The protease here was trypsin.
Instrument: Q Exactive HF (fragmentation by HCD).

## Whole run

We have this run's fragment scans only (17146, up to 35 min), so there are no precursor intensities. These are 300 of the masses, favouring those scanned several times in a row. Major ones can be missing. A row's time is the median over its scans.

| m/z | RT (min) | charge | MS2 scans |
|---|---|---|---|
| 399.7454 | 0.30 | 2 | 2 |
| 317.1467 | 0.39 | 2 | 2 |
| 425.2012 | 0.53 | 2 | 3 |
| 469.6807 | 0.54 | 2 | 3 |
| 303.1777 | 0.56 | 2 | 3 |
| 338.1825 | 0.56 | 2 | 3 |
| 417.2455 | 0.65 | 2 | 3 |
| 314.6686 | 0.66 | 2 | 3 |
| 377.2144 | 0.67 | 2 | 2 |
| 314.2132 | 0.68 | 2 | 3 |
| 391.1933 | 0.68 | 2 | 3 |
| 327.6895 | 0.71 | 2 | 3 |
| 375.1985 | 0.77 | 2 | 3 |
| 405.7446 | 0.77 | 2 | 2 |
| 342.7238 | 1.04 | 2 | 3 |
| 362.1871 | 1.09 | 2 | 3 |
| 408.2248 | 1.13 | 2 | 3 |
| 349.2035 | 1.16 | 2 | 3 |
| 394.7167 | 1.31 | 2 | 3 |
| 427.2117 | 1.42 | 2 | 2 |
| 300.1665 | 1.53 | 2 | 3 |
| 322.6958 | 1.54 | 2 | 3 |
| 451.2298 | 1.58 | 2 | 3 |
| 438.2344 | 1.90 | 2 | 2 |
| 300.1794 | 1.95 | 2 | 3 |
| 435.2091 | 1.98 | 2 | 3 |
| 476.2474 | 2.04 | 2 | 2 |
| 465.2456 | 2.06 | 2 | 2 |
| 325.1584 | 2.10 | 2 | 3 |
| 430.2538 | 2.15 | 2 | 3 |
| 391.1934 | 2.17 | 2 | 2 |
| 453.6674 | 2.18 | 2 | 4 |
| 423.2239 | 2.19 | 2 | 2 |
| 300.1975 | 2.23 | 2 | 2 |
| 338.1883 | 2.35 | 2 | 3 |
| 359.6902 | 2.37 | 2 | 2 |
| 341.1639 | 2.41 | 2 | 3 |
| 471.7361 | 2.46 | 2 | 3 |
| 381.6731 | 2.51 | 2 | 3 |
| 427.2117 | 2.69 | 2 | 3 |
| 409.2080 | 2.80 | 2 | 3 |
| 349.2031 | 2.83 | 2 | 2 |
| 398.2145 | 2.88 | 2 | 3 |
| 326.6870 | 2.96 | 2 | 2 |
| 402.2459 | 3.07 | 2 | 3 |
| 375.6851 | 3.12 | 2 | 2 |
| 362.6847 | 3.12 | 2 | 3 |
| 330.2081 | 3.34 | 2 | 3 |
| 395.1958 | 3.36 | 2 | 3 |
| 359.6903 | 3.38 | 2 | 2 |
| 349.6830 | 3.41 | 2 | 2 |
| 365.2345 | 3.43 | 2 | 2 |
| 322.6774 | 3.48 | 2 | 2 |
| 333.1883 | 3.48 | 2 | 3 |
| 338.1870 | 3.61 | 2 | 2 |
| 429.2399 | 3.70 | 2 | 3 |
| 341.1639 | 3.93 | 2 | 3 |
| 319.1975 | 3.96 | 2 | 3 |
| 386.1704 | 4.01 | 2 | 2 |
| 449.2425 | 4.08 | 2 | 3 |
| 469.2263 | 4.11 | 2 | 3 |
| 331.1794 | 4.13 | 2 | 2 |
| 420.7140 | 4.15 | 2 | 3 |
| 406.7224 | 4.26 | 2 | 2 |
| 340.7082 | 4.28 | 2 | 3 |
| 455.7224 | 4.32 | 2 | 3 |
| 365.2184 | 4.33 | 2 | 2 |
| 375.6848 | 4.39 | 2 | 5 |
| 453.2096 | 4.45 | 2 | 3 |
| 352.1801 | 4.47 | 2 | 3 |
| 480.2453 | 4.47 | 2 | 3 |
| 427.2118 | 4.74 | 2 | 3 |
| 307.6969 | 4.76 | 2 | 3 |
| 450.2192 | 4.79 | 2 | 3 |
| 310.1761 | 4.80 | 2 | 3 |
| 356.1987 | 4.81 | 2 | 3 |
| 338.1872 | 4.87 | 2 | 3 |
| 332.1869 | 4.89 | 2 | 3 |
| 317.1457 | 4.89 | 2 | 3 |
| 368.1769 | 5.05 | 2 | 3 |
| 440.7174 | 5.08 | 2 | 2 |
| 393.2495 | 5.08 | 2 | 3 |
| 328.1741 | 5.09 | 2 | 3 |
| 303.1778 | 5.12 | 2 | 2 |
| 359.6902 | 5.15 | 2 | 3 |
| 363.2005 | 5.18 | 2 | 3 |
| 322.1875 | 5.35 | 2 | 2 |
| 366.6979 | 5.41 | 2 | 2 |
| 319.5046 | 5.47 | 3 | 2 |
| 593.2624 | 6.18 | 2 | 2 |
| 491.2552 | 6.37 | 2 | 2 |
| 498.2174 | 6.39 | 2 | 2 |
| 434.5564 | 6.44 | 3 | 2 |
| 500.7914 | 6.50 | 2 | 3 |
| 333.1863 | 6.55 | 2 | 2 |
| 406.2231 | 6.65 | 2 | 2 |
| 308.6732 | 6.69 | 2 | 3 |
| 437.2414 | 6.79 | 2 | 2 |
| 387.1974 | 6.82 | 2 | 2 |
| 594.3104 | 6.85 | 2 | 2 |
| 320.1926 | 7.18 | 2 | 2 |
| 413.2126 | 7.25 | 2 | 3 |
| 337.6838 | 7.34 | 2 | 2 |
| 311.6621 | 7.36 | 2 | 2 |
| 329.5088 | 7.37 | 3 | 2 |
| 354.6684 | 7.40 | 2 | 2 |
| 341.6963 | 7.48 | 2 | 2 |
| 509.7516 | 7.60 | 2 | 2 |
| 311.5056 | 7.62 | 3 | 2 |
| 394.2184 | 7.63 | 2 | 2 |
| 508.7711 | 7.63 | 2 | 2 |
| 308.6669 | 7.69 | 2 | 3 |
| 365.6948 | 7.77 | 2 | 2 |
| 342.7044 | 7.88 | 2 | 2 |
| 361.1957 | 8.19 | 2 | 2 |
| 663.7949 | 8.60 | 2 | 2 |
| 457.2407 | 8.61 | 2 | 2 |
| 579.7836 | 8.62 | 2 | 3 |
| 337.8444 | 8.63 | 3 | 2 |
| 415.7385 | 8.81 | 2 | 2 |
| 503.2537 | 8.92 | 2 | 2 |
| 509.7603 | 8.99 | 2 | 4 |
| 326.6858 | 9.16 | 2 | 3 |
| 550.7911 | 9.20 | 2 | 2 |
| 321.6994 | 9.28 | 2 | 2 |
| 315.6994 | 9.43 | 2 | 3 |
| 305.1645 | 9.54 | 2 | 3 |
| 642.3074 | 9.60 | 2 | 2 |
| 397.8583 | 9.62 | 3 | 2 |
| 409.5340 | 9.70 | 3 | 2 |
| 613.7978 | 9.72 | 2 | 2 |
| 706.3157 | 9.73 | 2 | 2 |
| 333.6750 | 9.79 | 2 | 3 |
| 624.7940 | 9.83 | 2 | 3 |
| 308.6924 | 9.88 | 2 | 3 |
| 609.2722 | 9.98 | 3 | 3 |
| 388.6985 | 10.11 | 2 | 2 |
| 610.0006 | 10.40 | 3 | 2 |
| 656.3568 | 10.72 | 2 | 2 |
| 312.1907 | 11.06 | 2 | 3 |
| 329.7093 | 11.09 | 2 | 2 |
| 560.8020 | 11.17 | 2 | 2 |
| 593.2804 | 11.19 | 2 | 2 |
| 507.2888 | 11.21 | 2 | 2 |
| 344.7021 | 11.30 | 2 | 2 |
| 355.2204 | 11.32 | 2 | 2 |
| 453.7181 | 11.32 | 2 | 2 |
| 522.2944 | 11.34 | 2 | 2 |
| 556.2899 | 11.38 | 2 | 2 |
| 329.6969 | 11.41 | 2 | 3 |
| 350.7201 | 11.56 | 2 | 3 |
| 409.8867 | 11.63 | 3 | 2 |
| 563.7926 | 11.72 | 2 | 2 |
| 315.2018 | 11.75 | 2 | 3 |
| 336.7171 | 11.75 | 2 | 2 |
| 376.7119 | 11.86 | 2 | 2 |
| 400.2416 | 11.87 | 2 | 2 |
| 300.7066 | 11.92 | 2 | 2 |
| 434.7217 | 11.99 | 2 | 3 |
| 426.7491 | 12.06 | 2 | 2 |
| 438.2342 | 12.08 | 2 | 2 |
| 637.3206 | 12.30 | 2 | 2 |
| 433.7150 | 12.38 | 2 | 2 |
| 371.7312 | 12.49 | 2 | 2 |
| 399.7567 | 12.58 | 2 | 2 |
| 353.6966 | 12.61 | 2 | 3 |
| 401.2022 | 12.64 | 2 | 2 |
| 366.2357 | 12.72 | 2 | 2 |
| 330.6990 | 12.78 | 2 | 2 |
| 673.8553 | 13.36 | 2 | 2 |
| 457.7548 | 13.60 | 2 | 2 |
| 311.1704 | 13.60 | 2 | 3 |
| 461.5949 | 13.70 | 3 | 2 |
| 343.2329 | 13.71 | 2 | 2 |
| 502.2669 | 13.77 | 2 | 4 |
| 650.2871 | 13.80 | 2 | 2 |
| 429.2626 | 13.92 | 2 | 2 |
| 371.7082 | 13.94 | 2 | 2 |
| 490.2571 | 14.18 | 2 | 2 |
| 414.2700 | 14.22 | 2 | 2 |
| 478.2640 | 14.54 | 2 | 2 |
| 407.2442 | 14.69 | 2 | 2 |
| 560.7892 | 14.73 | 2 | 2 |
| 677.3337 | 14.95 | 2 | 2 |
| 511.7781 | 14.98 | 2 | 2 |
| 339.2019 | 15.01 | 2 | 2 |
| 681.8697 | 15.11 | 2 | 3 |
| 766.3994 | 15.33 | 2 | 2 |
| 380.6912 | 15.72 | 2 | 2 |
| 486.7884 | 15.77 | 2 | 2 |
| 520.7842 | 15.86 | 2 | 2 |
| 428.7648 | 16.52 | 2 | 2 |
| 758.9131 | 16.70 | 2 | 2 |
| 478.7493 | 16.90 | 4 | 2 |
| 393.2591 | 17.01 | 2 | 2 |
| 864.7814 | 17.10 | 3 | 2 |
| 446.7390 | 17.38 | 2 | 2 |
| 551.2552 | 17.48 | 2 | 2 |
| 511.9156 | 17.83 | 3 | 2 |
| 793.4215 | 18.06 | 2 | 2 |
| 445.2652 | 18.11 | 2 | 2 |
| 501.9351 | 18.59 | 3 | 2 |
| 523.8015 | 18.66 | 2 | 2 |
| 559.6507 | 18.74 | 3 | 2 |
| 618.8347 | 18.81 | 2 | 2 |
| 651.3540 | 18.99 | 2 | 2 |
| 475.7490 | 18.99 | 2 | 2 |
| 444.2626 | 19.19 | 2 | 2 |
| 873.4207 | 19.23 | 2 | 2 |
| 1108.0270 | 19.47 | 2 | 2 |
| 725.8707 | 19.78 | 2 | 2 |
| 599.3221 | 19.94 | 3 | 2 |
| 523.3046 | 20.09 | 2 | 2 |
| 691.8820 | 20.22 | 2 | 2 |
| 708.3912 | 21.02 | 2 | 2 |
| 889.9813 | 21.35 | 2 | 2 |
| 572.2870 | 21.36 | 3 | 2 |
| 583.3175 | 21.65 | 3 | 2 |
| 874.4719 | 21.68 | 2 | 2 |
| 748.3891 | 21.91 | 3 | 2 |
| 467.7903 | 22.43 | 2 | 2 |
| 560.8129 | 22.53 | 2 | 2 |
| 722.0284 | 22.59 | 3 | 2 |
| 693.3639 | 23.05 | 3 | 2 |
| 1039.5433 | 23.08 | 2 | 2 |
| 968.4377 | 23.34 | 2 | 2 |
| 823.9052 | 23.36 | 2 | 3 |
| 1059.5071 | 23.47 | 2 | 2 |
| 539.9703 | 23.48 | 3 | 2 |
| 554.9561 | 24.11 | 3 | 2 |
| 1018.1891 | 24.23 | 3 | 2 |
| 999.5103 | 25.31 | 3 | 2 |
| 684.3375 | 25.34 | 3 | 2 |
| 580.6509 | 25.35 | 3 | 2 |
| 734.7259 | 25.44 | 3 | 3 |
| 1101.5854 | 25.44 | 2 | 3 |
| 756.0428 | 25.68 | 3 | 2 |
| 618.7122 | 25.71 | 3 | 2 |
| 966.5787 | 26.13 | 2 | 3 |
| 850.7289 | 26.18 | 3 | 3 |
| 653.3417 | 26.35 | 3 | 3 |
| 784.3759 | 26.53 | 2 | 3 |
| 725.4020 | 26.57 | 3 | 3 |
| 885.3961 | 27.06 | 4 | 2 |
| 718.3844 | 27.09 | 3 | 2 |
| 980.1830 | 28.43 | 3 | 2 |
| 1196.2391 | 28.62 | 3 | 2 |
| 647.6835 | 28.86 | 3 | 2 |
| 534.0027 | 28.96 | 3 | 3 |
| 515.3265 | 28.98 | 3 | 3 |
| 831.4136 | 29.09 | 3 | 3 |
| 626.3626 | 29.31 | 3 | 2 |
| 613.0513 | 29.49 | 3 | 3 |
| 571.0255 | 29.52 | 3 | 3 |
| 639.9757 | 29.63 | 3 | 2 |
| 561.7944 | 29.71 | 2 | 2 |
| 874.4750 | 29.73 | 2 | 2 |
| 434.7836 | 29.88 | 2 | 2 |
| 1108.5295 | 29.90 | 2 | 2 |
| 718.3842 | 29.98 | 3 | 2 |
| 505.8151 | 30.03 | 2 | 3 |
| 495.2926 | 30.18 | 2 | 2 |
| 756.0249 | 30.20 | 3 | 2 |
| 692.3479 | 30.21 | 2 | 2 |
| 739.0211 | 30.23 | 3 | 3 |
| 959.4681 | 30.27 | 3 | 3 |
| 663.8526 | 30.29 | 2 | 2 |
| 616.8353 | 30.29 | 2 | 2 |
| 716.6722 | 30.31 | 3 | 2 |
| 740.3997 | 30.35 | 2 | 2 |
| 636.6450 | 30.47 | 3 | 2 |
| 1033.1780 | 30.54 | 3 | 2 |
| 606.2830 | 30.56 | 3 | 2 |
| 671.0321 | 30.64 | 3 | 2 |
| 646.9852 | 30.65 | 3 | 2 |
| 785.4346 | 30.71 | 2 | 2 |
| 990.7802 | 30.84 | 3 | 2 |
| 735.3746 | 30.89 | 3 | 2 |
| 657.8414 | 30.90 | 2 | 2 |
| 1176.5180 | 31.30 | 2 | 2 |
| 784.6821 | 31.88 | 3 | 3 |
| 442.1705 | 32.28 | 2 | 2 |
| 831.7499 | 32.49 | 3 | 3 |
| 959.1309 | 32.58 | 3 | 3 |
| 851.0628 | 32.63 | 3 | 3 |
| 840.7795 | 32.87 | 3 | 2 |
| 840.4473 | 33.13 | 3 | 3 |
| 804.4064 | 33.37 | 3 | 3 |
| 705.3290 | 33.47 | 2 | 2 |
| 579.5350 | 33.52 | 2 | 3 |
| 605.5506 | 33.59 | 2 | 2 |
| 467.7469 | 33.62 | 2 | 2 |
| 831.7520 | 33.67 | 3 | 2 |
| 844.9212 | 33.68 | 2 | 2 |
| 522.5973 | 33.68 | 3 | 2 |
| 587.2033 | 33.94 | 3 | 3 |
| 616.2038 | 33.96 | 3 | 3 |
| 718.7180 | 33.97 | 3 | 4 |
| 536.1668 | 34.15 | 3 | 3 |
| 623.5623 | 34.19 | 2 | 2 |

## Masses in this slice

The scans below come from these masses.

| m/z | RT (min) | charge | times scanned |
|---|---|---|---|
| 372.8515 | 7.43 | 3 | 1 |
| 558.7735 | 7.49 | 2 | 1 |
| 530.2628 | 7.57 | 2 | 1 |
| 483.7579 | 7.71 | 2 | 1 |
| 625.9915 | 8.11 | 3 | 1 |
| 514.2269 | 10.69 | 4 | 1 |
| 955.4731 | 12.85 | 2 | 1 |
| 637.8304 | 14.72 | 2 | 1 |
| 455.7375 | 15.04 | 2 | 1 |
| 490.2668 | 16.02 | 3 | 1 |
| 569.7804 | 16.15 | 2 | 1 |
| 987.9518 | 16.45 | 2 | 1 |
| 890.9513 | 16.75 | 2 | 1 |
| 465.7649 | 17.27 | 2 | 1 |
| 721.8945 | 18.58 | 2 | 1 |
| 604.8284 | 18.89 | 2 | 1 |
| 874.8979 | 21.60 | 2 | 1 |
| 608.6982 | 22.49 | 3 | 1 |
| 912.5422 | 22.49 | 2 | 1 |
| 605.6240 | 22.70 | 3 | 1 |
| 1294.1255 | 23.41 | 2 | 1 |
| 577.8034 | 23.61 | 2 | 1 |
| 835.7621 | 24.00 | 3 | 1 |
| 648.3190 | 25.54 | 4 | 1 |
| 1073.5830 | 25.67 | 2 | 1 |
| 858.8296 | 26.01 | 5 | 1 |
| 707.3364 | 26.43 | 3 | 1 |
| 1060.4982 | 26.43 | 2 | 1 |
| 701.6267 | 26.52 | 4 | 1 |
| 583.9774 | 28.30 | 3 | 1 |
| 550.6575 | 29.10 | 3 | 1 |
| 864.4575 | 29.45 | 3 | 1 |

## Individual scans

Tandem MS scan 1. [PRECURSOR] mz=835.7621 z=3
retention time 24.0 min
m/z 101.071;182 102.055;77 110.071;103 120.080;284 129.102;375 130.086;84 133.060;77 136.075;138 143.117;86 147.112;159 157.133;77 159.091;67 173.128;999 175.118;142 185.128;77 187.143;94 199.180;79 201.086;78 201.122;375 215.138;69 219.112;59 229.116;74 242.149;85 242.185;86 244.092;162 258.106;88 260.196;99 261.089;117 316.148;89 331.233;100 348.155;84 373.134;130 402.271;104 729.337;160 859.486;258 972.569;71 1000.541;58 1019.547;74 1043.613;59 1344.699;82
Fragment matches: 147.112 -> y1+ +K; 260.196 -> y2+ +L; 331.233 -> y3+ +A; 402.271 -> y4+ +A; 859.486 -> y8+; 972.569 -> y9+ +I; 1043.613 -> y10+ +A; 1344.699 -> y13+ +ADD; 201.122 -> b2+ +SL; 316.148 -> b3+ +D; 129.102 -> y1-H2O+; 130.086 -> y1-NH3+; 242.185 -> y2-H2O+; 173.128 -> a2+; 157.133 -> int(AI-CO); 185.128 -> int(AI); 201.086 -> int(AE); 219.112 -> int(FA); 229.116 -> int(LD); 242.149 -> int(QL); 244.092 -> int(DQ); 258.106 -> int(QE); 348.155 -> int(EFA); 373.134 -> int(DQE); 101.071 -> immonium Q; 102.055 -> immonium E; 120.080 -> immonium F
Candidate: SLDQEFAELKADDAISEQLAALK, 90%

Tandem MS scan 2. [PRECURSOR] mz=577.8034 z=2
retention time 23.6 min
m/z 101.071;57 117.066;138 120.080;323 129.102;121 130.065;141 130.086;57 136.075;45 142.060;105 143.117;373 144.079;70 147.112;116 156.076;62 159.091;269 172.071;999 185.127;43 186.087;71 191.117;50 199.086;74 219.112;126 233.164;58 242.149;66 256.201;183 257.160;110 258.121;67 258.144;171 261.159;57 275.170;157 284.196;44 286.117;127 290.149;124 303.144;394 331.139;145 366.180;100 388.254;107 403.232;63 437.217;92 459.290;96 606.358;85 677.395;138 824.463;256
Fragment matches: 147.112 -> y1+ +K; 275.170 -> y2+ +Q; 388.254 -> y3+ +L; 459.290 -> y4+ +A; 606.358 -> y5+ +F; 677.395 -> y6+ +A; 824.463 -> y7+ +F; 331.139 -> b2+ +(cam)-SW; 129.102 -> y1-H2O+; 130.086 -> y1-NH3+; 257.160 -> y2-H2O+; 258.144 -> y2-NH3+; 117.066 -> a1+; 303.144 -> a2+; 185.127 -> int(AL); 191.117 -> int(FA-CO); 219.112 -> int(FA); 242.149 -> int(LQ); 290.149 -> int(AFA); 366.180 -> int(FAF); 403.232 -> int(AFAL); 437.217 -> int(FAFA); 101.071 -> immonium Q; 120.080 -> immonium F; 159.091 -> immonium W
Candidate: (cam)-SWFAFALQK, 70%; or something unlisted, 30%

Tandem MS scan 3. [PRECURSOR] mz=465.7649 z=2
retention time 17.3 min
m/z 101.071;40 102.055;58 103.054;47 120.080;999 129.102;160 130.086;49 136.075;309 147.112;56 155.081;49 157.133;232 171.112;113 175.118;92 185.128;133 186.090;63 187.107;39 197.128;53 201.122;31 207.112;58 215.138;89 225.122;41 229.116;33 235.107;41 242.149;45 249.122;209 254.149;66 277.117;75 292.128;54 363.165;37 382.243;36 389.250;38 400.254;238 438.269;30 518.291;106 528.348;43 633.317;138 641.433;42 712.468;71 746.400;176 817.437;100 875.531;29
Fragment matches: 175.118 -> y1+ +R; 389.250 -> y3+ +LT; 518.291 -> y4+ +E; 633.317 -> y5+ +D; 746.400 -> y6+ +L; 817.437 -> y7+ +A; 185.128 -> b2+ +LA; 157.133 -> a2+; 102.055 -> immonium E
Candidate: LALDELTR, 99%
Further peaks fit a co-eluting peptide: FELGAYALKPGVK (3+, m/z 464.93): 147.112 -> y1+; 277.117 -> b2+; 400.254 -> y4+; 528.348 -> y5+; 641.433 -> y6+; 712.468 -> y7+; 875.531 -> y8+

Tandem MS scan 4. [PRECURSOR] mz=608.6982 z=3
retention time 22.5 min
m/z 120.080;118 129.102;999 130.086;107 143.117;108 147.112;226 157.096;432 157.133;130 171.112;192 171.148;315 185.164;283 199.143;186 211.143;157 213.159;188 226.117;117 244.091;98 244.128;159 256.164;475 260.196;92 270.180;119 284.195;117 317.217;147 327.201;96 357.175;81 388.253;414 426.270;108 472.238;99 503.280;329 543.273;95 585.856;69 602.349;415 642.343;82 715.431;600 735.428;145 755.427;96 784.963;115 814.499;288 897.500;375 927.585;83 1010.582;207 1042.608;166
Fragment matches: 147.112 -> y1+ +K; 260.196 -> y2+ +L; 317.217 -> y3+ +G; 388.253 -> y4+ +A; 503.280 -> y5+ +D; 602.349 -> y6+ +V; 715.431 -> y7+ +L; 814.499 -> y8+ +V; 927.585 -> y9+ +I; 1042.608 -> y10+ +D; 585.856 -> y11++ +K; 735.428 -> y14++ +AID; 784.963 -> y15++ +V; 157.096 -> b2+ +GV; 256.164 -> b3+ +V; 426.270 -> b5+ +VA; 897.500 -> b9+; 1010.582 -> b10+ +I; 130.086 -> y1-NH3+; 129.102 -> a2+; 143.117 -> int(VA-CO); 171.112 -> int(VA); 171.148 -> int(VV-CO); 185.164 -> int(IV-CO); 199.143 -> int(VV); 213.159 -> int(IV); 244.091 -> int(DAG); 244.128 -> int(DK); 270.180 -> int(VVA); 284.195 -> int(VAI); 357.175 -> int(DAGL); 472.238 -> int(IDKD)
Candidate: GVVVAIDKDIVLVDAGLK, 99%

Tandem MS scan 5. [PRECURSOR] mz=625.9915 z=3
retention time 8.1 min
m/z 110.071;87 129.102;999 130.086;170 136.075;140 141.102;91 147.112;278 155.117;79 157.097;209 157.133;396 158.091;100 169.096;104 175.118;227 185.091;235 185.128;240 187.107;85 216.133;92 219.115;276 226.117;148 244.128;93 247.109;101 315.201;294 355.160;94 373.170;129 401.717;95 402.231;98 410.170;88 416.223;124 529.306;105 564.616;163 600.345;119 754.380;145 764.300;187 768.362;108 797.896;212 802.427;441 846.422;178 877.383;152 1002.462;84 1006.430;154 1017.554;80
Fragment matches: 147.112 -> y1+ +K; 315.201 -> y3+ +PA; 402.231 -> y4+ +S; 802.427 -> y8+; 401.717 -> y8++; 1017.554 -> y10+ +SK; 754.380 -> y15++; 797.896 -> y16++ +S; 846.422 -> y17++ +P; 564.616 -> y17+++; 185.128 -> b2+ +IA; 129.102 -> y1-H2O+; 130.086 -> y1-NH3+; 157.133 -> a2+; 373.170 -> int(PSST)
Candidate: IAPSSTNSTSKPTTTSPAK, 90%

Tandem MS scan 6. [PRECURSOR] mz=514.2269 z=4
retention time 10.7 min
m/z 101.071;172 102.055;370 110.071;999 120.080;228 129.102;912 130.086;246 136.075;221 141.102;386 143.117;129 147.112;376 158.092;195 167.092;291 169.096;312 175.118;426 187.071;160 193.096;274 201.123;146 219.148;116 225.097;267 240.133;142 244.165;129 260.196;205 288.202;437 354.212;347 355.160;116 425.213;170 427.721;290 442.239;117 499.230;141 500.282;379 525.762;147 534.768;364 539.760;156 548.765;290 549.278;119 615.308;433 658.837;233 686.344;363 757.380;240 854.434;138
Fragment matches: no ion series assigned
Candidate: none found

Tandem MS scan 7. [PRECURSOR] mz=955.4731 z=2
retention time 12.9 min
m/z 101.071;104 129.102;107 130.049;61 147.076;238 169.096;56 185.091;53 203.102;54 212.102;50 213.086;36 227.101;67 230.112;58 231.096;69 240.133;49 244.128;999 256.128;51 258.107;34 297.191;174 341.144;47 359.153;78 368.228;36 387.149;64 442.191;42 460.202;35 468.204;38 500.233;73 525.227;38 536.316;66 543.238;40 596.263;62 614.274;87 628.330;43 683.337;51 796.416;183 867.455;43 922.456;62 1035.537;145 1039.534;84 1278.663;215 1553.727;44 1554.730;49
Fragment matches: 147.076 -> y1+ +Q; 244.128 -> y2+ +P; 1039.534 -> y10+; 1278.663 -> y13+ +PAA; 231.096 -> b2+ +TE; 359.153 -> b3+ +Q; 460.202 -> b4+ +T; 1553.727 -> b16+; 130.049 -> y1-NH3+; 227.101 -> y2-NH3+; 213.086 -> b2-H2O+; 341.144 -> b3-H2O+; 442.191 -> b4-H2O+; 543.238 -> b5-H2O+; 614.274 -> b6-H2O+; 203.102 -> a2+; 169.096 -> int(AP); 185.091 -> int(PS); 212.102 -> int(QT-H2O); 230.112 -> int(QT); 240.133 -> int(APA); 258.107 -> int(EQ); 297.191 -> int(PAK); 368.228 -> int(APAK); 387.149 -> int(PSSD); 500.233 -> int(PSSDI); 536.316 -> int(PAAPAK); 101.071 -> immonium Q; 1554.730 -> b16+ iso1
Candidate: TEQTTAPAAPAKPSSDIPQ, 90%

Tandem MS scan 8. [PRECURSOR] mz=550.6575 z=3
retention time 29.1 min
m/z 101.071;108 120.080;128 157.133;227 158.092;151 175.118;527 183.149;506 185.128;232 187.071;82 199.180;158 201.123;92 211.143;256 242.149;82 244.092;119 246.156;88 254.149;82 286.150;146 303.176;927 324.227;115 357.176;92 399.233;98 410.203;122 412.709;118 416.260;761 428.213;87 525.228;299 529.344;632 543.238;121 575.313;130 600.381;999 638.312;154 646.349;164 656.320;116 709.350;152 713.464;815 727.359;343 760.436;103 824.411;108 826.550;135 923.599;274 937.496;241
Fragment matches: 175.118 -> y1+ +R; 246.156 -> y2+ +A; 303.176 -> y3+ +G; 416.260 -> y4+ +L; 529.344 -> y5+ +L; 600.381 -> y6+ +A; 713.464 -> y7+ +L; 826.550 -> y8+ +I; 923.599 -> y9+ +P; 187.071 -> b2+ +EG; 428.213 -> b4+ +LQ; 543.238 -> b5+ +D; 656.320 -> b6+ +I; 727.359 -> b7+ +A; 824.411 -> b8+ +P; 937.496 -> b9+ +I; 158.092 -> y1-NH3+; 286.150 -> y3-NH3+; 399.233 -> y4-NH3+; 410.203 -> b4-H2O+; 525.228 -> b5-H2O+; 638.312 -> b6-H2O+; 709.350 -> b7-H2O+; 157.133 -> int(IA-CO); 183.149 -> int(PI-CO); 185.128 -> int(IA); 211.143 -> int(PI); 242.149 -> int(LQ); 244.092 -> int(QD); 324.227 -> int(PIL); 357.176 -> int(LQD); 101.071 -> immonium Q
Candidate: EGLQDIAPILALLGAR, 99%

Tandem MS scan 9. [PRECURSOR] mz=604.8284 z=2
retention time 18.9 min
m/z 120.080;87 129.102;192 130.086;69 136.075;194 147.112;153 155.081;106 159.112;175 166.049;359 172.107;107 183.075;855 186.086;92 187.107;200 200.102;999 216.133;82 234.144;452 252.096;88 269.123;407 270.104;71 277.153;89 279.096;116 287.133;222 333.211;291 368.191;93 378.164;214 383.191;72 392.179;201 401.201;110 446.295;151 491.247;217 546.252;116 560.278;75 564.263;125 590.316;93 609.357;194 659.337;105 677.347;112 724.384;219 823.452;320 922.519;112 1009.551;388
Fragment matches: 147.112 -> y1+ +K; 234.144 -> y2+ +S; 333.211 -> y3+ +V; 446.295 -> y4+ +L; 609.357 -> y5+ +Y; 724.384 -> y6+ +D; 823.452 -> y7+ +V; 922.519 -> y8+ +V; 1009.551 -> y9+ +S; 200.102 -> b2+ +AQ; 287.133 -> b3+ +S; 129.102 -> y1-H2O+; 130.086 -> y1-NH3+; 216.133 -> y2-H2O+; 183.075 -> b2-NH3+; 269.123 -> b3-H2O+; 270.104 -> b3-NH3+; 368.191 -> b4-H2O+; 172.107 -> a2+; 159.112 -> int(SV-CO); 187.107 -> int(SV); 277.153 -> int(YL); 279.096 -> int(DY); 378.164 -> int(VDY); 392.179 -> int(DYL); 401.201 -> int(SVVD); 491.247 -> int(VDYL); 136.075 -> immonium Y
Candidate: AQSVVDYLVSK, 99%

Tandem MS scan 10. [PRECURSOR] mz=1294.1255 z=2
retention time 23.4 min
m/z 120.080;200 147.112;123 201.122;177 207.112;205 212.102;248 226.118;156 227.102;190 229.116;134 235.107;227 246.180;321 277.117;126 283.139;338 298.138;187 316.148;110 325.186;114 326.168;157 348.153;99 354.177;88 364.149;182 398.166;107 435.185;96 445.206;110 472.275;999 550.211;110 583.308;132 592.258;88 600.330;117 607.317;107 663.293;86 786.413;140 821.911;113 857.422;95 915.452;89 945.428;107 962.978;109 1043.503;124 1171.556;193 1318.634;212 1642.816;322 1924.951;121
Fragment matches: 147.112 -> y1+ +K; 246.180 -> y2+ +V; 472.275 -> y4+ +PE; 600.330 -> y5+ +Q; 786.413 -> y6+ +W; 915.452 -> y7+ +E; 1043.503 -> y8+ +Q; 1171.556 -> y9+ +Q; 1318.634 -> y10+ +F; 1642.816 -> y13+ +PQV; 821.911 -> y13++; 857.422 -> y14++ +A; 1924.951 -> y16+ +PN; 962.978 -> y16++; 229.116 -> b2+ +DI; 316.148 -> b3+ +S; 592.258 -> b5+ +FE; 663.293 -> b6+ +A; 945.428 -> b9+ +PNA; 583.308 -> y5-NH3+; 298.138 -> b3-H2O+; 445.206 -> b4-H2O+; 201.122 -> a2+; 207.112 -> int(SF-CO); 212.102 -> int(PN); 226.118 -> int(PQ); 227.102 -> int(PE); 235.107 -> int(SF); 277.117 -> int(FE); 283.139 -> int(APN); 325.186 -> int(PQV); 326.168 -> int(PEV); 348.153 -> int(FEA); 354.177 -> int(APNA); 364.149 -> int(SFE); 435.185 -> int(SFEA); 607.317 -> int(PNAPQV); 120.080 -> immonium F
Candidate: DISFEAPNAPQVFQQEWQPEVK, 99%

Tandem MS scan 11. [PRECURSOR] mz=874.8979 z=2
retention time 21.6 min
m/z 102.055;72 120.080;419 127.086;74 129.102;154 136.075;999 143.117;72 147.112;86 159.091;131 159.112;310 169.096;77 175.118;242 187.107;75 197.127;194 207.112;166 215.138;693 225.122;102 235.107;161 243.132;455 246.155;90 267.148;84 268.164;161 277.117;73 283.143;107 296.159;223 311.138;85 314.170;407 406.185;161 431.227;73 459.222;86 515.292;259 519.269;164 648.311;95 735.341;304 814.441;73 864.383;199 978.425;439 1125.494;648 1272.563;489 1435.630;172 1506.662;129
Fragment matches: 175.118 -> y1+ +R; 246.155 -> y2+ +A; 406.185 -> y3+ +C(cam); 519.269 -> y4+ +I; 648.311 -> y5+ +E; 735.341 -> y6+ +S; 864.383 -> y7+ +E; 978.425 -> y8+ +N; 1125.494 -> y9+ +F; 1272.563 -> y10+ +F; 1435.630 -> y11+ +Y; 1506.662 -> y12+ +A; 243.132 -> b2+ +EI; 314.170 -> b3+ +A; 225.122 -> b2-H2O+; 296.159 -> b3-H2O+; 459.222 -> b4-H2O+; 102.055 -> a1+; 215.138 -> a2+; 207.112 -> int(AY-CO); 235.107 -> int(AY); 283.143 -> int(YF-CO); 311.138 -> int(YF); 120.080 -> immonium F; 136.075 -> immonium Y
Candidate: EIAYFFNESEIC(cam)AR, 99%

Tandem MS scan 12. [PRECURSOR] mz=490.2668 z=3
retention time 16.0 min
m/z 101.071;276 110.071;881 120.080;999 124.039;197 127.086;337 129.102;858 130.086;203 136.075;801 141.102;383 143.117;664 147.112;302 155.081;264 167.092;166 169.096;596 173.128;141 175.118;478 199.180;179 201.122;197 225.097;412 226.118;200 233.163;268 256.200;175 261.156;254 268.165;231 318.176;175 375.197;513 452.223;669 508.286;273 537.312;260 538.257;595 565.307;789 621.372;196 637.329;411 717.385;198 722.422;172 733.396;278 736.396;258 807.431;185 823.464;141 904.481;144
Fragment matches: no ion series assigned
Candidate: not identified

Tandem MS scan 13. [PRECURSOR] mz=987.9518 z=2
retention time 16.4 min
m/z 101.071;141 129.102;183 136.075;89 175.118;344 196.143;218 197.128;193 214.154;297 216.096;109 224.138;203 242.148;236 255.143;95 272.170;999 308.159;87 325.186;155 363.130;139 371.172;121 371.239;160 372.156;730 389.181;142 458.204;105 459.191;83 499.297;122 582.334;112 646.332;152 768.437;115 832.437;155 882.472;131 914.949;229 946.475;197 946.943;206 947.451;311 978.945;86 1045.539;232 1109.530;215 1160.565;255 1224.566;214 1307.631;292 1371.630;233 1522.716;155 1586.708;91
Fragment matches: 175.118 -> y1+ +R; 272.170 -> y2+ +P; 371.239 -> y3+ +V; 499.297 -> y4+ +Q; 646.332 -> y5+ +M(ox); 832.437 -> y7+ +SV; 946.475 -> y8+ +N; 1109.530 -> y9+ +Y; 1224.566 -> y10+ +D; 1371.630 -> y11+ +F; 1586.708 -> y13+ +SQ; 242.148 -> b2+ +QL; 389.181 -> b3+ +M(ox); 255.143 -> y2-NH3+; 582.334 -> y5-CH4SO+; 768.437 -> y7-CH4SO+; 882.472 -> y8-CH4SO+; 1045.539 -> y9-CH4SO+; 1160.565 -> y10-CH4SO+; 1307.631 -> y11-CH4SO+; 1522.716 -> y13-CH4SO+; 224.138 -> b2-H2O+; 325.186 -> b3-CH4SO+; 371.172 -> b3-H2O+; 372.156 -> b3-NH3+; 458.204 -> b4-H2O+; 459.191 -> b4-NH3+; 101.071 -> a1+; 214.154 -> a2+; 978.945 -> precursor-H2O++; 197.128 -> int(VP); 216.096 -> int(SQ); 363.130 -> int(M(ox)SQ); 136.075 -> immonium Y
Candidate: QLM(ox)SQFDYNSVM(ox)QVPR, 99%

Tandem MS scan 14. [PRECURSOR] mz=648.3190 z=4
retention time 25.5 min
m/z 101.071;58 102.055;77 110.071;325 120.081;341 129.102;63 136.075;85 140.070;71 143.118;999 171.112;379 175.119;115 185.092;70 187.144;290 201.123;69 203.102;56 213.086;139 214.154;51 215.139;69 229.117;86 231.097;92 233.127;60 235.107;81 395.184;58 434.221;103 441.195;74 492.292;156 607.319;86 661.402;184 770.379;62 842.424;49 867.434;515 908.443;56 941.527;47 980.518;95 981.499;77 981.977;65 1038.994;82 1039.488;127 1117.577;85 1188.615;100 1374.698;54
Fragment matches: 175.119 -> y1+ +R; 492.292 -> y4+ +FLG; 607.319 -> y5+ +D; 770.379 -> y6+ +Y; 867.434 -> y7+ +P; 434.221 -> y7++; 980.518 -> y8+ +L; 1117.577 -> y9+ +H; 1188.615 -> y10+ +A; 1374.698 -> y11+ +W; 842.424 -> y14++ +TAH; 1038.994 -> y17++ +DFM; 171.112 -> b2+ +AV; 143.118 -> a2+; 187.144 -> int(TI-CO); 201.123 -> int(VE-CO); 203.102 -> int(ET-CO); 213.086 -> int(ET-H2O); 215.139 -> int(TI); 229.117 -> int(VE); 231.097 -> int(ET); 395.184 -> int(AHW); 102.055 -> immonium E; 110.071 -> immonium H; 120.081 -> immonium F; 136.075 -> immonium Y; 1039.488 -> y17++ iso1
Candidate: AVETIDFMTAHWAHLPYDFLGR, 99%

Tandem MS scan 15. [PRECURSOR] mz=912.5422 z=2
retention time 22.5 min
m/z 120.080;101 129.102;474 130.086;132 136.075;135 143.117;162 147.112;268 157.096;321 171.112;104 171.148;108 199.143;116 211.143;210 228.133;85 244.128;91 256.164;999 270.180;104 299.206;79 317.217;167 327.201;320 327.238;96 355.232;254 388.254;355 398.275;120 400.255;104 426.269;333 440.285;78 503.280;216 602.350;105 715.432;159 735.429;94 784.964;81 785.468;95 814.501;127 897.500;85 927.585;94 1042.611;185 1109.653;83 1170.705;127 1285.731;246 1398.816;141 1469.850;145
Same neutral mass as scan 4, at another charge and at about the same time. Shared peaks include scan 4's y5+, y6+, y7+, y8+, y9+, y10+, y14++ and y15++.
Fragment matches: 147.112 -> y1+ +K; 317.217 -> y3+ +GL; 388.254 -> y4+ +A; 503.280 -> y5+ +D; 602.350 -> y6+ +V; 715.432 -> y7+ +L; 814.501 -> y8+ +V; 927.585 -> y9+ +I; 1042.611 -> y10+ +D; 1170.705 -> y11+ +K; 1285.731 -> y12+ +D; 1398.816 -> y13+ +I; 1469.850 -> y14+ +A; 735.429 -> y14++; 784.964 -> y15++ +V; 157.096 -> b2+ +GV; 256.164 -> b3+ +V; 355.232 -> b4+ +V; 426.269 -> b5+ +A; 897.500 -> b9+; 1109.653 -> b11+ +IV; 130.086 -> y1-NH3+; 299.206 -> y3-H2O+; 129.102 -> a2+; 327.238 -> a4+; 398.275 -> a5+; 143.117 -> int(VA-CO); 171.112 -> int(VA); 171.148 -> int(VV-CO); 199.143 -> int(VV); 244.128 -> int(DK); 270.180 -> int(VVA); 785.468 -> y15++ iso1
Candidate: GVVVAIDKDIVLVDAGLK, 99%

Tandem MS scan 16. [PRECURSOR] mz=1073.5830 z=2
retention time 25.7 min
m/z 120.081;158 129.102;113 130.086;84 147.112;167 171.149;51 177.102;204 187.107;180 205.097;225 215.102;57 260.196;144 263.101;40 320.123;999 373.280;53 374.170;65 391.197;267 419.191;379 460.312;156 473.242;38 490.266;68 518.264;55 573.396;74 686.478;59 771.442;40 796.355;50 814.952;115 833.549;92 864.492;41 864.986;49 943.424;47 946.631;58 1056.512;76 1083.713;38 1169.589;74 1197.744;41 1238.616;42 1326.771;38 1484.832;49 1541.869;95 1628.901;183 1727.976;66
Fragment matches: 147.112 -> y1+ +K; 260.196 -> y2+ +I; 373.280 -> y3+ +L; 460.312 -> y4+ +S; 573.396 -> y5+ +L; 686.478 -> y6+ +L; 833.549 -> y7+ +F; 946.631 -> y8+ +L; 1197.744 -> y10+ +NH; 1326.771 -> y11+ +Q(deam); 1484.832 -> y13+ +GT; 1541.869 -> y14+ +G; 771.442 -> y14++; 1628.901 -> y15+ +S; 814.952 -> y15++; 1727.976 -> y16+ +V; 864.492 -> y16++; 205.097 -> b2+ +GF; 320.123 -> b3+ +D; 419.191 -> b4+ +V; 518.264 -> b5+ +V; 129.102 -> y1-H2O+; 130.086 -> y1-NH3+; 177.102 -> a2+; 391.197 -> a4+; 490.266 -> a5+; 187.107 -> int(VS); 215.102 -> int(DV); 263.101 -> int(FD); 120.081 -> immonium F; 864.986 -> y16++ iso1
Candidate: GFDVVSGGTQ(deam)NHLFLLSLIK, 90%; or GFDVVSGGTQN(deam)HLFLLSLIK, 10%

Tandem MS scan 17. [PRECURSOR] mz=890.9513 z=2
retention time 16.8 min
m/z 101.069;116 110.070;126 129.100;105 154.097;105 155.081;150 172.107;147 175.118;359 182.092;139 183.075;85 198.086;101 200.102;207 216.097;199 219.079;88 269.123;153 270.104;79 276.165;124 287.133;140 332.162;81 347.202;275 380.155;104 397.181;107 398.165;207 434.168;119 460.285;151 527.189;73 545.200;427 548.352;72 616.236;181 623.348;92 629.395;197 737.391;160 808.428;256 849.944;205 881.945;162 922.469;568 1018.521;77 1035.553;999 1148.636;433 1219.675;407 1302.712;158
Fragment matches: 175.118 -> y1+ +R; 276.165 -> y2+ +T; 347.202 -> y3+ +A; 460.285 -> y4+ +I; 623.348 -> y5+ +Y; 737.391 -> y6+ +N; 808.428 -> y7+ +A; 922.469 -> y8+ +N; 1035.553 -> y9+ +L; 1148.636 -> y10+ +I; 1219.675 -> y11+ +A; 200.102 -> b2+ +QA; 287.133 -> b3+ +S; 1018.521 -> y9-NH3+; 1302.712 -> y12-CH4SO+; 182.092 -> b2-H2O+; 183.075 -> b2-NH3+; 269.123 -> b3-H2O+; 270.104 -> b3-NH3+; 397.181 -> b4-H2O+; 398.165 -> b4-NH3+; 545.200 -> b5-NH3+; 616.236 -> b6-NH3+; 101.069 -> a1+; 172.107 -> a2+; 881.945 -> precursor-H2O++; 198.086 -> int(SQ-H2O); 216.097 -> int(SQ); 219.079 -> int(M(ox)A); 332.162 -> int(M(ox)AI); 434.168 -> int(ASQM(ox))
Candidate: QASQM(ox)AILNANYIATR, 99%

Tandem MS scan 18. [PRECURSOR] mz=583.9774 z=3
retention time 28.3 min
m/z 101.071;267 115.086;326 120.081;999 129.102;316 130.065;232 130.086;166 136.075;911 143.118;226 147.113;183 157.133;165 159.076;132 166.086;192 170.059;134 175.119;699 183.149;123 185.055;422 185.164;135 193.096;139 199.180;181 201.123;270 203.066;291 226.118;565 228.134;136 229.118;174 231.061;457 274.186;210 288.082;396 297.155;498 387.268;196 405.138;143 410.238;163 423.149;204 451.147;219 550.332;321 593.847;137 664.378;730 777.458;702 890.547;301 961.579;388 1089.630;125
Fragment matches: 175.119 -> y1+ +R; 274.186 -> y2+ +V; 387.268 -> y3+ +L; 550.332 -> y4+ +Y; 664.378 -> y5+ +N; 777.458 -> y6+ +L; 890.547 -> y7+ +L; 961.579 -> y8+ +A; 1089.630 -> y9+ +Q; 593.847 -> y10++ +P; 231.061 -> b2+ +DD; 288.082 -> b3+ +G; 451.147 -> b4+ +Y; 203.066 -> a2+; 423.149 -> a4+; 226.118 -> int(PQ); 228.134 -> int(LN); 297.155 -> int(PQA); 410.238 -> int(LPQA); 101.071 -> immonium Q; 136.075 -> immonium Y
Candidate: DDGYLPQALLNYLVR, 99%

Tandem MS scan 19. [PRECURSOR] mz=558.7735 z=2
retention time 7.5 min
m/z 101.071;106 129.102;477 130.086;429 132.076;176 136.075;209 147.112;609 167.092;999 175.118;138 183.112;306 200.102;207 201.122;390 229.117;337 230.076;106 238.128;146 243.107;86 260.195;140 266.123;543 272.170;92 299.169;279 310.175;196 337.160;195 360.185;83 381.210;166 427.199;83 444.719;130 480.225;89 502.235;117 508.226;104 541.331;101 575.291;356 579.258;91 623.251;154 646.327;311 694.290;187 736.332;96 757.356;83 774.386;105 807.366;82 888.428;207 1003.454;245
Fragment matches: 147.112 -> y1+ +K; 310.175 -> y2+ +Y; 381.210 -> y3+ +A; 575.291 -> y4+ +H(cam); 646.327 -> y5+ +A; 774.386 -> y6+ +Q; 888.428 -> y7+ +N; 444.719 -> y7++; 1003.454 -> y8+ +D; 502.235 -> y8++; 229.117 -> b2+ +LD; 736.332 -> b6+; 807.366 -> b7+ +A; 129.102 -> y1-H2O+; 130.086 -> y1-NH3+; 757.356 -> y6-NH3+; 201.122 -> a2+; 200.102 -> int(QA); 230.076 -> int(DN); 238.128 -> int(AH(cam)-CO); 243.107 -> int(NQ); 266.123 -> int(AH(cam)); 337.160 -> int(AH(cam)A); 508.226 -> int(NQAH(cam)); 101.071 -> immonium Q; 136.075 -> immonium Y
Candidate: LDNQAH(cam)AYK, 90%

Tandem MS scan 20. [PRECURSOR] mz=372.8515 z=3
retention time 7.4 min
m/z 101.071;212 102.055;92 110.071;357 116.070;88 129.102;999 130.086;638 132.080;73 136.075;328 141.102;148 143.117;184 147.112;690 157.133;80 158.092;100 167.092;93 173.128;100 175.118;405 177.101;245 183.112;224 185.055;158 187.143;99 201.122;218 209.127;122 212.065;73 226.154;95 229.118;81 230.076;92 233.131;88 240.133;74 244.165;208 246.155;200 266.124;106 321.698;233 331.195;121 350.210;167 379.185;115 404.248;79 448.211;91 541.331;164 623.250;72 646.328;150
Fragment matches: 147.112 -> y1+ +K; 646.328 -> y5+; 229.118 -> b2+ +LD; 129.102 -> y1-H2O+; 130.086 -> y1-NH3+; 379.185 -> y6-NH3++; 201.122 -> a2+; 101.071 -> immonium Q; 110.071 -> immonium H; 136.075 -> immonium Y
Candidate: LDNQAH(cam)AYK, 35%; or something unlisted, 65%

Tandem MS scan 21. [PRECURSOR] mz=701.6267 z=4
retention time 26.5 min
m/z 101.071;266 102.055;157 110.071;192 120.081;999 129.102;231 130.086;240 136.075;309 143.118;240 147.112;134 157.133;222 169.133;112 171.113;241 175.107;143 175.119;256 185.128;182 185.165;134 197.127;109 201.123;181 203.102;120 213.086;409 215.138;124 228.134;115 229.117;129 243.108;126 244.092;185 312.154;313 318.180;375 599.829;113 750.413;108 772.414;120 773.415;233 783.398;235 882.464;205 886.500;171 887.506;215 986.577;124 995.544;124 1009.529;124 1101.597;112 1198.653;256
Fragment matches: 147.112 -> y1+ +K; 783.398 -> y7+; 882.464 -> y8+ +V; 995.544 -> y9+ +L; 171.113 -> b2+ +LG; 129.102 -> y1-H2O+; 130.086 -> y1-NH3+; 143.118 -> a2+; 101.071 -> immonium Q; 102.055 -> immonium E; 110.071 -> immonium H
Candidate: LGTPVTINQVLDQETAQLVAEELGHK, 60%; or something unlisted, 40%

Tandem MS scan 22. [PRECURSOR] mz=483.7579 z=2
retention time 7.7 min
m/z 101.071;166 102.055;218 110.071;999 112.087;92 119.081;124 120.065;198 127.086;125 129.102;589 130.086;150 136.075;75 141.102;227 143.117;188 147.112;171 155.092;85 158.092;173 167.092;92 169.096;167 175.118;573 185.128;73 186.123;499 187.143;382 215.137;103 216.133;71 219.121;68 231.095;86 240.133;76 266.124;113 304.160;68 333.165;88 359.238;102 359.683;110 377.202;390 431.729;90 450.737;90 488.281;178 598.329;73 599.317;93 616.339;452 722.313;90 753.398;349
Fragment matches: 175.118 -> y1+ +R; 359.238 -> y3+ +AL; 488.281 -> y4+ +E; 616.339 -> y5+ +Q; 753.398 -> y6+ +H; 377.202 -> y6++; 158.092 -> y1-NH3+; 598.329 -> y5-H2O+; 599.317 -> y5-NH3+; 333.165 -> b3-H2O+; 186.123 -> a2+; 185.128 -> int(AL); 266.124 -> int(HQ); 101.071 -> immonium Q; 102.055 -> immonium E; 110.071 -> immonium H; 112.087 -> immonium R-NH3
Candidate: NVHQEALR, 99%

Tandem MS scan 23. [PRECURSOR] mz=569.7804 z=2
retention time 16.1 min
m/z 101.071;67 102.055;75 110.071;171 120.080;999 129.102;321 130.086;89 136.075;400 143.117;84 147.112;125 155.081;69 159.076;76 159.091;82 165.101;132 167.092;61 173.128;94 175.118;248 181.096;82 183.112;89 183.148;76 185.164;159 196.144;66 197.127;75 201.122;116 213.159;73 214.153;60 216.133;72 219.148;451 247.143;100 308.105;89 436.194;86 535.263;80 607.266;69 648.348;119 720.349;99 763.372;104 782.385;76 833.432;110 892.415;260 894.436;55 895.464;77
Fragment matches: 175.118 -> y1+ +R; 436.194 -> y3+ +TC(cam); 535.263 -> y4+ +V; 648.348 -> y5+ +L; 763.372 -> y6+ +D; 892.415 -> y7+ +E; 247.143 -> b2+ +FV; 219.148 -> a2+; 173.128 -> int(VT-CO); 183.112 -> int(VT-H2O); 185.164 -> int(LV-CO); 201.122 -> int(VT); 213.159 -> int(LV); 102.055 -> immonium E; 120.080 -> immonium F
Candidate: FVEDLVTC(cam)R, 99%

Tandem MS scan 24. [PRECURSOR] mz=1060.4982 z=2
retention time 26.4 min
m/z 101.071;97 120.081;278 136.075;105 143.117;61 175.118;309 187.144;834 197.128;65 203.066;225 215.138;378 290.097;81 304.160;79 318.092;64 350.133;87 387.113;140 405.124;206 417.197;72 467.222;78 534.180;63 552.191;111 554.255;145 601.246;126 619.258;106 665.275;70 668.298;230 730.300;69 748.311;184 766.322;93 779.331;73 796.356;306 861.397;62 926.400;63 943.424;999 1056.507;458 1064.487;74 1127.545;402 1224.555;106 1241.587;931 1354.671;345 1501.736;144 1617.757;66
Fragment matches: 175.118 -> y1+ +R; 304.160 -> y2+ +E; 467.222 -> y3+ +Y; 554.255 -> y4+ +S; 668.298 -> y5+ +N; 796.356 -> y6+ +Q; 943.424 -> y7+ +F; 1056.507 -> y8+ +I; 1127.545 -> y9+ +A; 1241.587 -> y10+ +N; 1354.671 -> y11+ +I; 1501.736 -> y12+ +F; 215.138 -> b2+ +TL; 417.197 -> b4+ +SD; 619.258 -> b6+ +SD; 766.322 -> b7+ +F; 1064.487 -> b10+ +INA; 779.331 -> y6-NH3+; 926.400 -> y7-NH3+; 1224.555 -> y10-NH3+; 197.128 -> b2-H2O+; 601.246 -> b6-H2O+; 748.311 -> b7-H2O+; 861.397 -> b8-H2O+; 187.144 -> a2+; 203.066 -> int(SD); 290.097 -> int(SDS); 318.092 -> int(DSD); 350.133 -> int(SDF); 405.124 -> int(SDSD); 101.071 -> immonium Q; 120.081 -> immonium F; 136.075 -> immonium Y
Candidate: TLSDSDFINAIFQNSYER, 99%

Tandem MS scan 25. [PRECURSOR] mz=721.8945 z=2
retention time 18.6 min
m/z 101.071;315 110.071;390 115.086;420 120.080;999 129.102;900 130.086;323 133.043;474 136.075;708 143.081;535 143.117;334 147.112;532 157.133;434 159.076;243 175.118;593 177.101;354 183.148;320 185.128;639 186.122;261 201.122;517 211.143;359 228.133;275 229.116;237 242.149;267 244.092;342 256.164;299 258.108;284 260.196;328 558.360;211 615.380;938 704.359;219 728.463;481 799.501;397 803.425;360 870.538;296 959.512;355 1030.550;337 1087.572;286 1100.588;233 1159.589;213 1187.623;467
Fragment matches: 147.112 -> y1+ +K; 260.196 -> y2+ +L; 558.360 -> y5+ +GLQ; 615.380 -> y6+ +G; 728.463 -> y7+ +I; 799.501 -> y8+ +A; 870.538 -> y9+ +A; 1100.588 -> y11+ +DD; 1187.623 -> y12+ +S; 143.081 -> b2+ +AA; 256.164 -> b3+ +L; 129.102 -> y1-H2O+; 130.086 -> y1-NH3+; 115.086 -> a2+; 228.133 -> int(IGG); 242.149 -> int(AIG); 258.108 -> int(DAA); 101.071 -> immonium Q
Candidate: AALSDDAAIGGLQLK, 99%

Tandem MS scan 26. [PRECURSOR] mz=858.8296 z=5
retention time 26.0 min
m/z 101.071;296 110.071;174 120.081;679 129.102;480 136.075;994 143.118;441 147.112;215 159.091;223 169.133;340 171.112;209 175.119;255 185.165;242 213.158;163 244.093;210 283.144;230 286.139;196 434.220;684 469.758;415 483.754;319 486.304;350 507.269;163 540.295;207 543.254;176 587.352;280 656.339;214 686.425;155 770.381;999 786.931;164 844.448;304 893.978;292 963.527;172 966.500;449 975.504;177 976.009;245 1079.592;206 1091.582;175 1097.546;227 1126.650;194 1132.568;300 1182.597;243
Fragment matches: 147.112 -> y1+ +K; 486.304 -> y4+ +PNK; 587.352 -> y5+ +T; 686.425 -> y6+ +V; 1126.650 -> y10+; 786.931 -> y14++; 844.448 -> y15++ +D; 893.978 -> y16++ +V; 975.504 -> y17++ +Y; 1132.568 -> y20++ +ADQ; 543.254 -> b4+; 656.339 -> b5+ +L; 770.381 -> b6+ +N; 434.220 -> b7++ +P; 966.500 -> b8+ +V; 483.754 -> b8++; 1079.592 -> b9+ +I; 540.295 -> b9++; 129.102 -> y1-H2O+; 143.118 -> int(AV-CO); 171.112 -> int(AV); 185.165 -> int(VI-CO); 213.158 -> int(VI); 244.093 -> int(DQ); 286.139 -> int(VAD); 101.071 -> immonium Q; 110.071 -> immonium H; 120.081 -> immonium F; 136.075 -> immonium Y; 976.009 -> y17++ iso1
Candidate: EYHLLNPVIVDC(cam)TSSQAVADQYVDFLADGFHVVTPNKK, 90%

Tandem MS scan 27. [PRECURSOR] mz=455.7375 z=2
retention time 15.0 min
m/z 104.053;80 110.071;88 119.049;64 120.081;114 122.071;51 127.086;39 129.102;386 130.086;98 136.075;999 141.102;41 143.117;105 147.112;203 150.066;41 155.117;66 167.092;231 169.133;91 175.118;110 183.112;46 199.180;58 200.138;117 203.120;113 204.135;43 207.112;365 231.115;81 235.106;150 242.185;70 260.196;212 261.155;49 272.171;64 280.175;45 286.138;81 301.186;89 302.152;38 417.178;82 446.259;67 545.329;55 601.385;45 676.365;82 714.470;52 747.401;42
Fragment matches: 147.112 -> y1+ +K; 260.196 -> y2+ +I; 446.259 -> y4+ +AD; 545.329 -> y5+ +V; 676.365 -> y6+ +M; 747.401 -> y7+ +A; 235.106 -> b2+ +YA; 129.102 -> y1-H2O+; 130.086 -> y1-NH3+; 242.185 -> y2-H2O+; 207.112 -> a2+; 203.120 -> int(MV-CO); 231.115 -> int(MV); 286.138 -> int(VAD); 302.152 -> int(AMV); 417.178 -> int(MVAD); 104.053 -> immonium M; 136.075 -> immonium Y
Candidate: YAMVADIK, 99%

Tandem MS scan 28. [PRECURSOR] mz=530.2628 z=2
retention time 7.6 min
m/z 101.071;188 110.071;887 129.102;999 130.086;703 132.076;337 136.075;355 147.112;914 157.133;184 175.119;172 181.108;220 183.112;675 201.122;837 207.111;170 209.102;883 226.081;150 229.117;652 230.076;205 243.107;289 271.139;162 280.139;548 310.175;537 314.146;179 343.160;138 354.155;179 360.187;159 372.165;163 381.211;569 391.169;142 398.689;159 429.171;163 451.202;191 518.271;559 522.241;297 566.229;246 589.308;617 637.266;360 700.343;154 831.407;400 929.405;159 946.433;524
Relative to scan 19, this peptide measures about 57.02 Da lighter. Recurring here: that scan's b2+, y1+, y2+ and y3+. Shifted by that mass: scan 19's y4+ to 518.271, y5+ to 589.308, y7+ to 831.407, y8+ to 946.433.
Fragment matches: 147.112 -> y1+ +K; 310.175 -> y2+ +Y; 381.211 -> y3+ +A; 518.271 -> y4+ +H; 589.308 -> y5+ +A; 831.407 -> y7+ +NQ; 946.433 -> y8+ +D; 229.117 -> b2+ +LD; 343.160 -> b3+ +N; 129.102 -> y1-H2O+; 130.086 -> y1-NH3+; 700.343 -> y6-NH3+; 929.405 -> y8-NH3+; 201.122 -> a2+; 181.108 -> int(AH-CO); 209.102 -> int(AH); 230.076 -> int(DN); 243.107 -> int(NQ); 280.139 -> int(AHA); 314.146 -> int(NQA); 372.165 -> int(HAY); 429.171 -> int(DNQA); 451.202 -> int(NQAH); 101.071 -> immonium Q; 110.071 -> immonium H; 136.075 -> immonium Y
Candidate: LDNQAHAYK, 99%

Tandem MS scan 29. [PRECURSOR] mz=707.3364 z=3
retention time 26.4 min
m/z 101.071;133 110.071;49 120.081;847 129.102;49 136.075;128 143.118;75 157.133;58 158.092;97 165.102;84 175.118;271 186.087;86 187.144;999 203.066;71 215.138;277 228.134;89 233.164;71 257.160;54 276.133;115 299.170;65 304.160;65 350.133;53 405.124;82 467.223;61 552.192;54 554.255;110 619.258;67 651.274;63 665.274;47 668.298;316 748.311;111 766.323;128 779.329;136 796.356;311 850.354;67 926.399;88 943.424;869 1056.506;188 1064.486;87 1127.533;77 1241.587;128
Same neutral mass as scan 24, at another charge and at about the same time. The peaks in common include that scan's y2+, y3+, y4+, y5+, y6+, y7+, y8+ and y10+.
Fragment matches: 175.118 -> y1+ +R; 304.160 -> y2+ +E; 467.223 -> y3+ +Y; 554.255 -> y4+ +S; 668.298 -> y5+ +N; 796.356 -> y6+ +Q; 943.424 -> y7+ +F; 1056.506 -> y8+ +I; 1241.587 -> y10+ +NA; 215.138 -> b2+ +TL; 619.258 -> b6+; 766.323 -> b7+ +F; 1064.486 -> b10+ +INA; 158.092 -> y1-NH3+; 651.274 -> y5-NH3+; 779.329 -> y6-NH3+; 926.399 -> y7-NH3+; 748.311 -> b7-H2O+; 187.144 -> a2+; 186.087 -> int(NA); 203.066 -> int(SD); 228.134 -> int(IN); 276.133 -> int(FQ); 299.170 -> int(INA); 350.133 -> int(SDF); 405.124 -> int(SDSD); 101.071 -> immonium Q; 120.081 -> immonium F; 136.075 -> immonium Y
Candidate: TLSDSDFINAIFQNSYER, 99%

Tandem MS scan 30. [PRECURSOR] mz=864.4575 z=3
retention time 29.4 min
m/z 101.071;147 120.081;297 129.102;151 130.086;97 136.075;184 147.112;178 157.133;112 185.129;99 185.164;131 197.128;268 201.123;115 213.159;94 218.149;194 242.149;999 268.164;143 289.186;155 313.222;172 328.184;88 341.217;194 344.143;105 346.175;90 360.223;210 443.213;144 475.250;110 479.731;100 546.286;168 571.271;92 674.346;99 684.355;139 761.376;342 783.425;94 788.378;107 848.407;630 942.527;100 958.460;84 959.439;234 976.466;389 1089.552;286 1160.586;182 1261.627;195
Fragment matches: 147.112 -> y1+ +K; 218.149 -> y2+ +A; 289.186 -> y3+ +A; 360.223 -> y4+ +A; 475.250 -> y5+ +D; 546.286 -> y6+ +A; 674.346 -> y7+ +Q; 761.376 -> y8+ +S; 848.407 -> y9+ +S; 976.466 -> y10+ +Q; 1089.552 -> y11+ +I; 1160.586 -> y12+ +A; 1261.627 -> y13+ +T; 242.149 -> b3+ +GAL; 341.217 -> b4+ +V; 571.271 -> b6+ +DD; 684.355 -> b7+ +I; 783.425 -> b8+ +V; 129.102 -> y1-H2O+; 130.086 -> y1-NH3+; 201.123 -> y2-NH3+; 958.460 -> y10-H2O+; 959.439 -> y10-NH3+; 479.731 -> y10-H2O++; 101.071 -> a2+; 313.222 -> a4+; 157.133 -> int(AL-CO); 185.129 -> int(AL); 185.164 -> int(LV-CO); 213.159 -> int(LV); 328.184 -> int(LVD); 344.143 -> int(DDI); 443.213 -> int(LVDD); 136.075 -> immonium Y
Candidate: GALVDDIVYTVALTAIQSSQADAAAK, 99%

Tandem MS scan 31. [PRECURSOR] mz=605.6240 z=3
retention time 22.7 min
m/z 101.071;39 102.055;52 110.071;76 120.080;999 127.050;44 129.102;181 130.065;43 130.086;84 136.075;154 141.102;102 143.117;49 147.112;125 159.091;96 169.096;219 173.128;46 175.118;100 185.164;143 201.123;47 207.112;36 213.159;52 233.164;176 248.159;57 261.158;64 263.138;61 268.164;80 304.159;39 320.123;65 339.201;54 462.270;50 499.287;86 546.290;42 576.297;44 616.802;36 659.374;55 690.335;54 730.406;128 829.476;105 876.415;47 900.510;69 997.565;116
Fragment matches: 147.112 -> y1+ +K; 876.415 -> y8+; 261.158 -> b2+ +LF; 576.297 -> b5+ +TVD; 129.102 -> y1-H2O+; 130.086 -> y1-NH3+; 233.164 -> a2+; 101.071 -> immonium Q; 102.055 -> immonium E; 120.080 -> immonium F; 159.091 -> immonium W
Candidate: LFTVDDTFGGWTEAQK, 90%
Further peaks fit a co-eluting peptide: VLPAVAILEER (2+, m/z 605.36): 175.118 -> y1+; 213.159 -> b2+; 304.159 -> y2+; 546.290 -> y4+; 659.374 -> y5+; 730.406 -> y6+; 829.476 -> y7+; 900.510 -> y8+; 997.565 -> y9+

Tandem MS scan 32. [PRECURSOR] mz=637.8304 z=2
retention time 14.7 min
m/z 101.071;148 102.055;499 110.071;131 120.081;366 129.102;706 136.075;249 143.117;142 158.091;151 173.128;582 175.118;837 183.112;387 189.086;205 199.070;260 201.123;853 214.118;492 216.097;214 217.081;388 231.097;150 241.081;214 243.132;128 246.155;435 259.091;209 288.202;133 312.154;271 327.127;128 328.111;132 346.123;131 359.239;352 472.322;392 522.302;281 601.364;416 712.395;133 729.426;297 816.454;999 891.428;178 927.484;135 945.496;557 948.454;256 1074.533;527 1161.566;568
Fragment matches: 175.118 -> y1+ +R; 246.155 -> y2+ +A; 359.239 -> y3+ +L; 472.322 -> y4+ +L; 601.364 -> y5+ +E; 729.426 -> y6+ +Q; 816.454 -> y7+ +S; 945.496 -> y8+ +E; 1074.533 -> y9+ +E; 1161.566 -> y10+ +S; 201.123 -> b2+ +LS; 158.091 -> y1-NH3+; 712.395 -> y6-NH3+; 927.484 -> y8-H2O+; 183.112 -> b2-H2O+; 312.154 -> b3-H2O+; 173.128 -> a2+; 189.086 -> int(SE-CO); 199.070 -> int(SE-H2O); 216.097 -> int(SQ); 217.081 -> int(SE); 231.097 -> int(EE-CO); 241.081 -> int(EE-H2O); 243.132 -> int(EL); 259.091 -> int(EE); 328.111 -> int(SEE-H2O); 346.123 -> int(SEE); 101.071 -> immonium Q; 102.055 -> immonium E
Candidate: LSEESQELLAR, 99%

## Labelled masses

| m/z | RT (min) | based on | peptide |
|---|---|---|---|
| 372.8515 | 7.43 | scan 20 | LDNQAH(cam)AYK (only a guess) |
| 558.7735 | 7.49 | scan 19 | LDNQAH(cam)AYK |
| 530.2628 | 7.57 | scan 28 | LDNQAHAYK |
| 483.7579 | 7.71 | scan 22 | NVHQEALR |
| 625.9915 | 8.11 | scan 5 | IAPSSTNSTSKPTTTSPAK |
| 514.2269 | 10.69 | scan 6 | unlabelled |
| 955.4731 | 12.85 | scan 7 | TEQTTAPAAPAKPSSDIPQ |
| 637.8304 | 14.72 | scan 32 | LSEESQELLAR |
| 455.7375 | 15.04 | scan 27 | YAMVADIK |
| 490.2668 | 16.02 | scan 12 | unlabelled |
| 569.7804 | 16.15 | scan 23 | FVEDLVTC(cam)R |
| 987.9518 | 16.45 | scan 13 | QLM(ox)SQFDYNSVM(ox)QVPR |
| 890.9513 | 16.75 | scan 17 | QASQM(ox)AILNANYIATR |
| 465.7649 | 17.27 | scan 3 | LALDELTR |
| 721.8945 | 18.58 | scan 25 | AALSDDAAIGGLQLK |
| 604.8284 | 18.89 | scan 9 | AQSVVDYLVSK |
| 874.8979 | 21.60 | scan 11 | EIAYFFNESEIC(cam)AR |
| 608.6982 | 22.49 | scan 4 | GVVVAIDKDIVLVDAGLK |
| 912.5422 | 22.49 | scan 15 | GVVVAIDKDIVLVDAGLK |
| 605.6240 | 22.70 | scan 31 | LFTVDDTFGGWTEAQK |
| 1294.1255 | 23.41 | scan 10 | DISFEAPNAPQVFQQEWQPEVK |
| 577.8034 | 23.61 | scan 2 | (cam)-SWFAFALQK (uncertain) |
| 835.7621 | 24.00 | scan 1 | SLDQEFAELKADDAISEQLAALK |
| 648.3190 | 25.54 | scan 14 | AVETIDFMTAHWAHLPYDFLGR |
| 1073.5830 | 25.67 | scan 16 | GFDVVSGGTQ(deam)NHLFLLSLIK (site uncertain) |
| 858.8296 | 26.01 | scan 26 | EYHLLNPVIVDC(cam)TSSQAVADQYVDFLADGFHVVTPNKK |
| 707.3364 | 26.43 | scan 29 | TLSDSDFINAIFQNSYER |
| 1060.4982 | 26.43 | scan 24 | TLSDSDFINAIFQNSYER |
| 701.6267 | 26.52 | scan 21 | LGTPVTINQVLDQETAQLVAEELGHK (uncertain) |
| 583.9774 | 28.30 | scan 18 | DDGYLPQALLNYLVR |
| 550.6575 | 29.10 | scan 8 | EGLQDIAPILALLGAR |
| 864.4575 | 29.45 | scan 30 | GALVDDIVYTVALTAIQSSQADAAAK |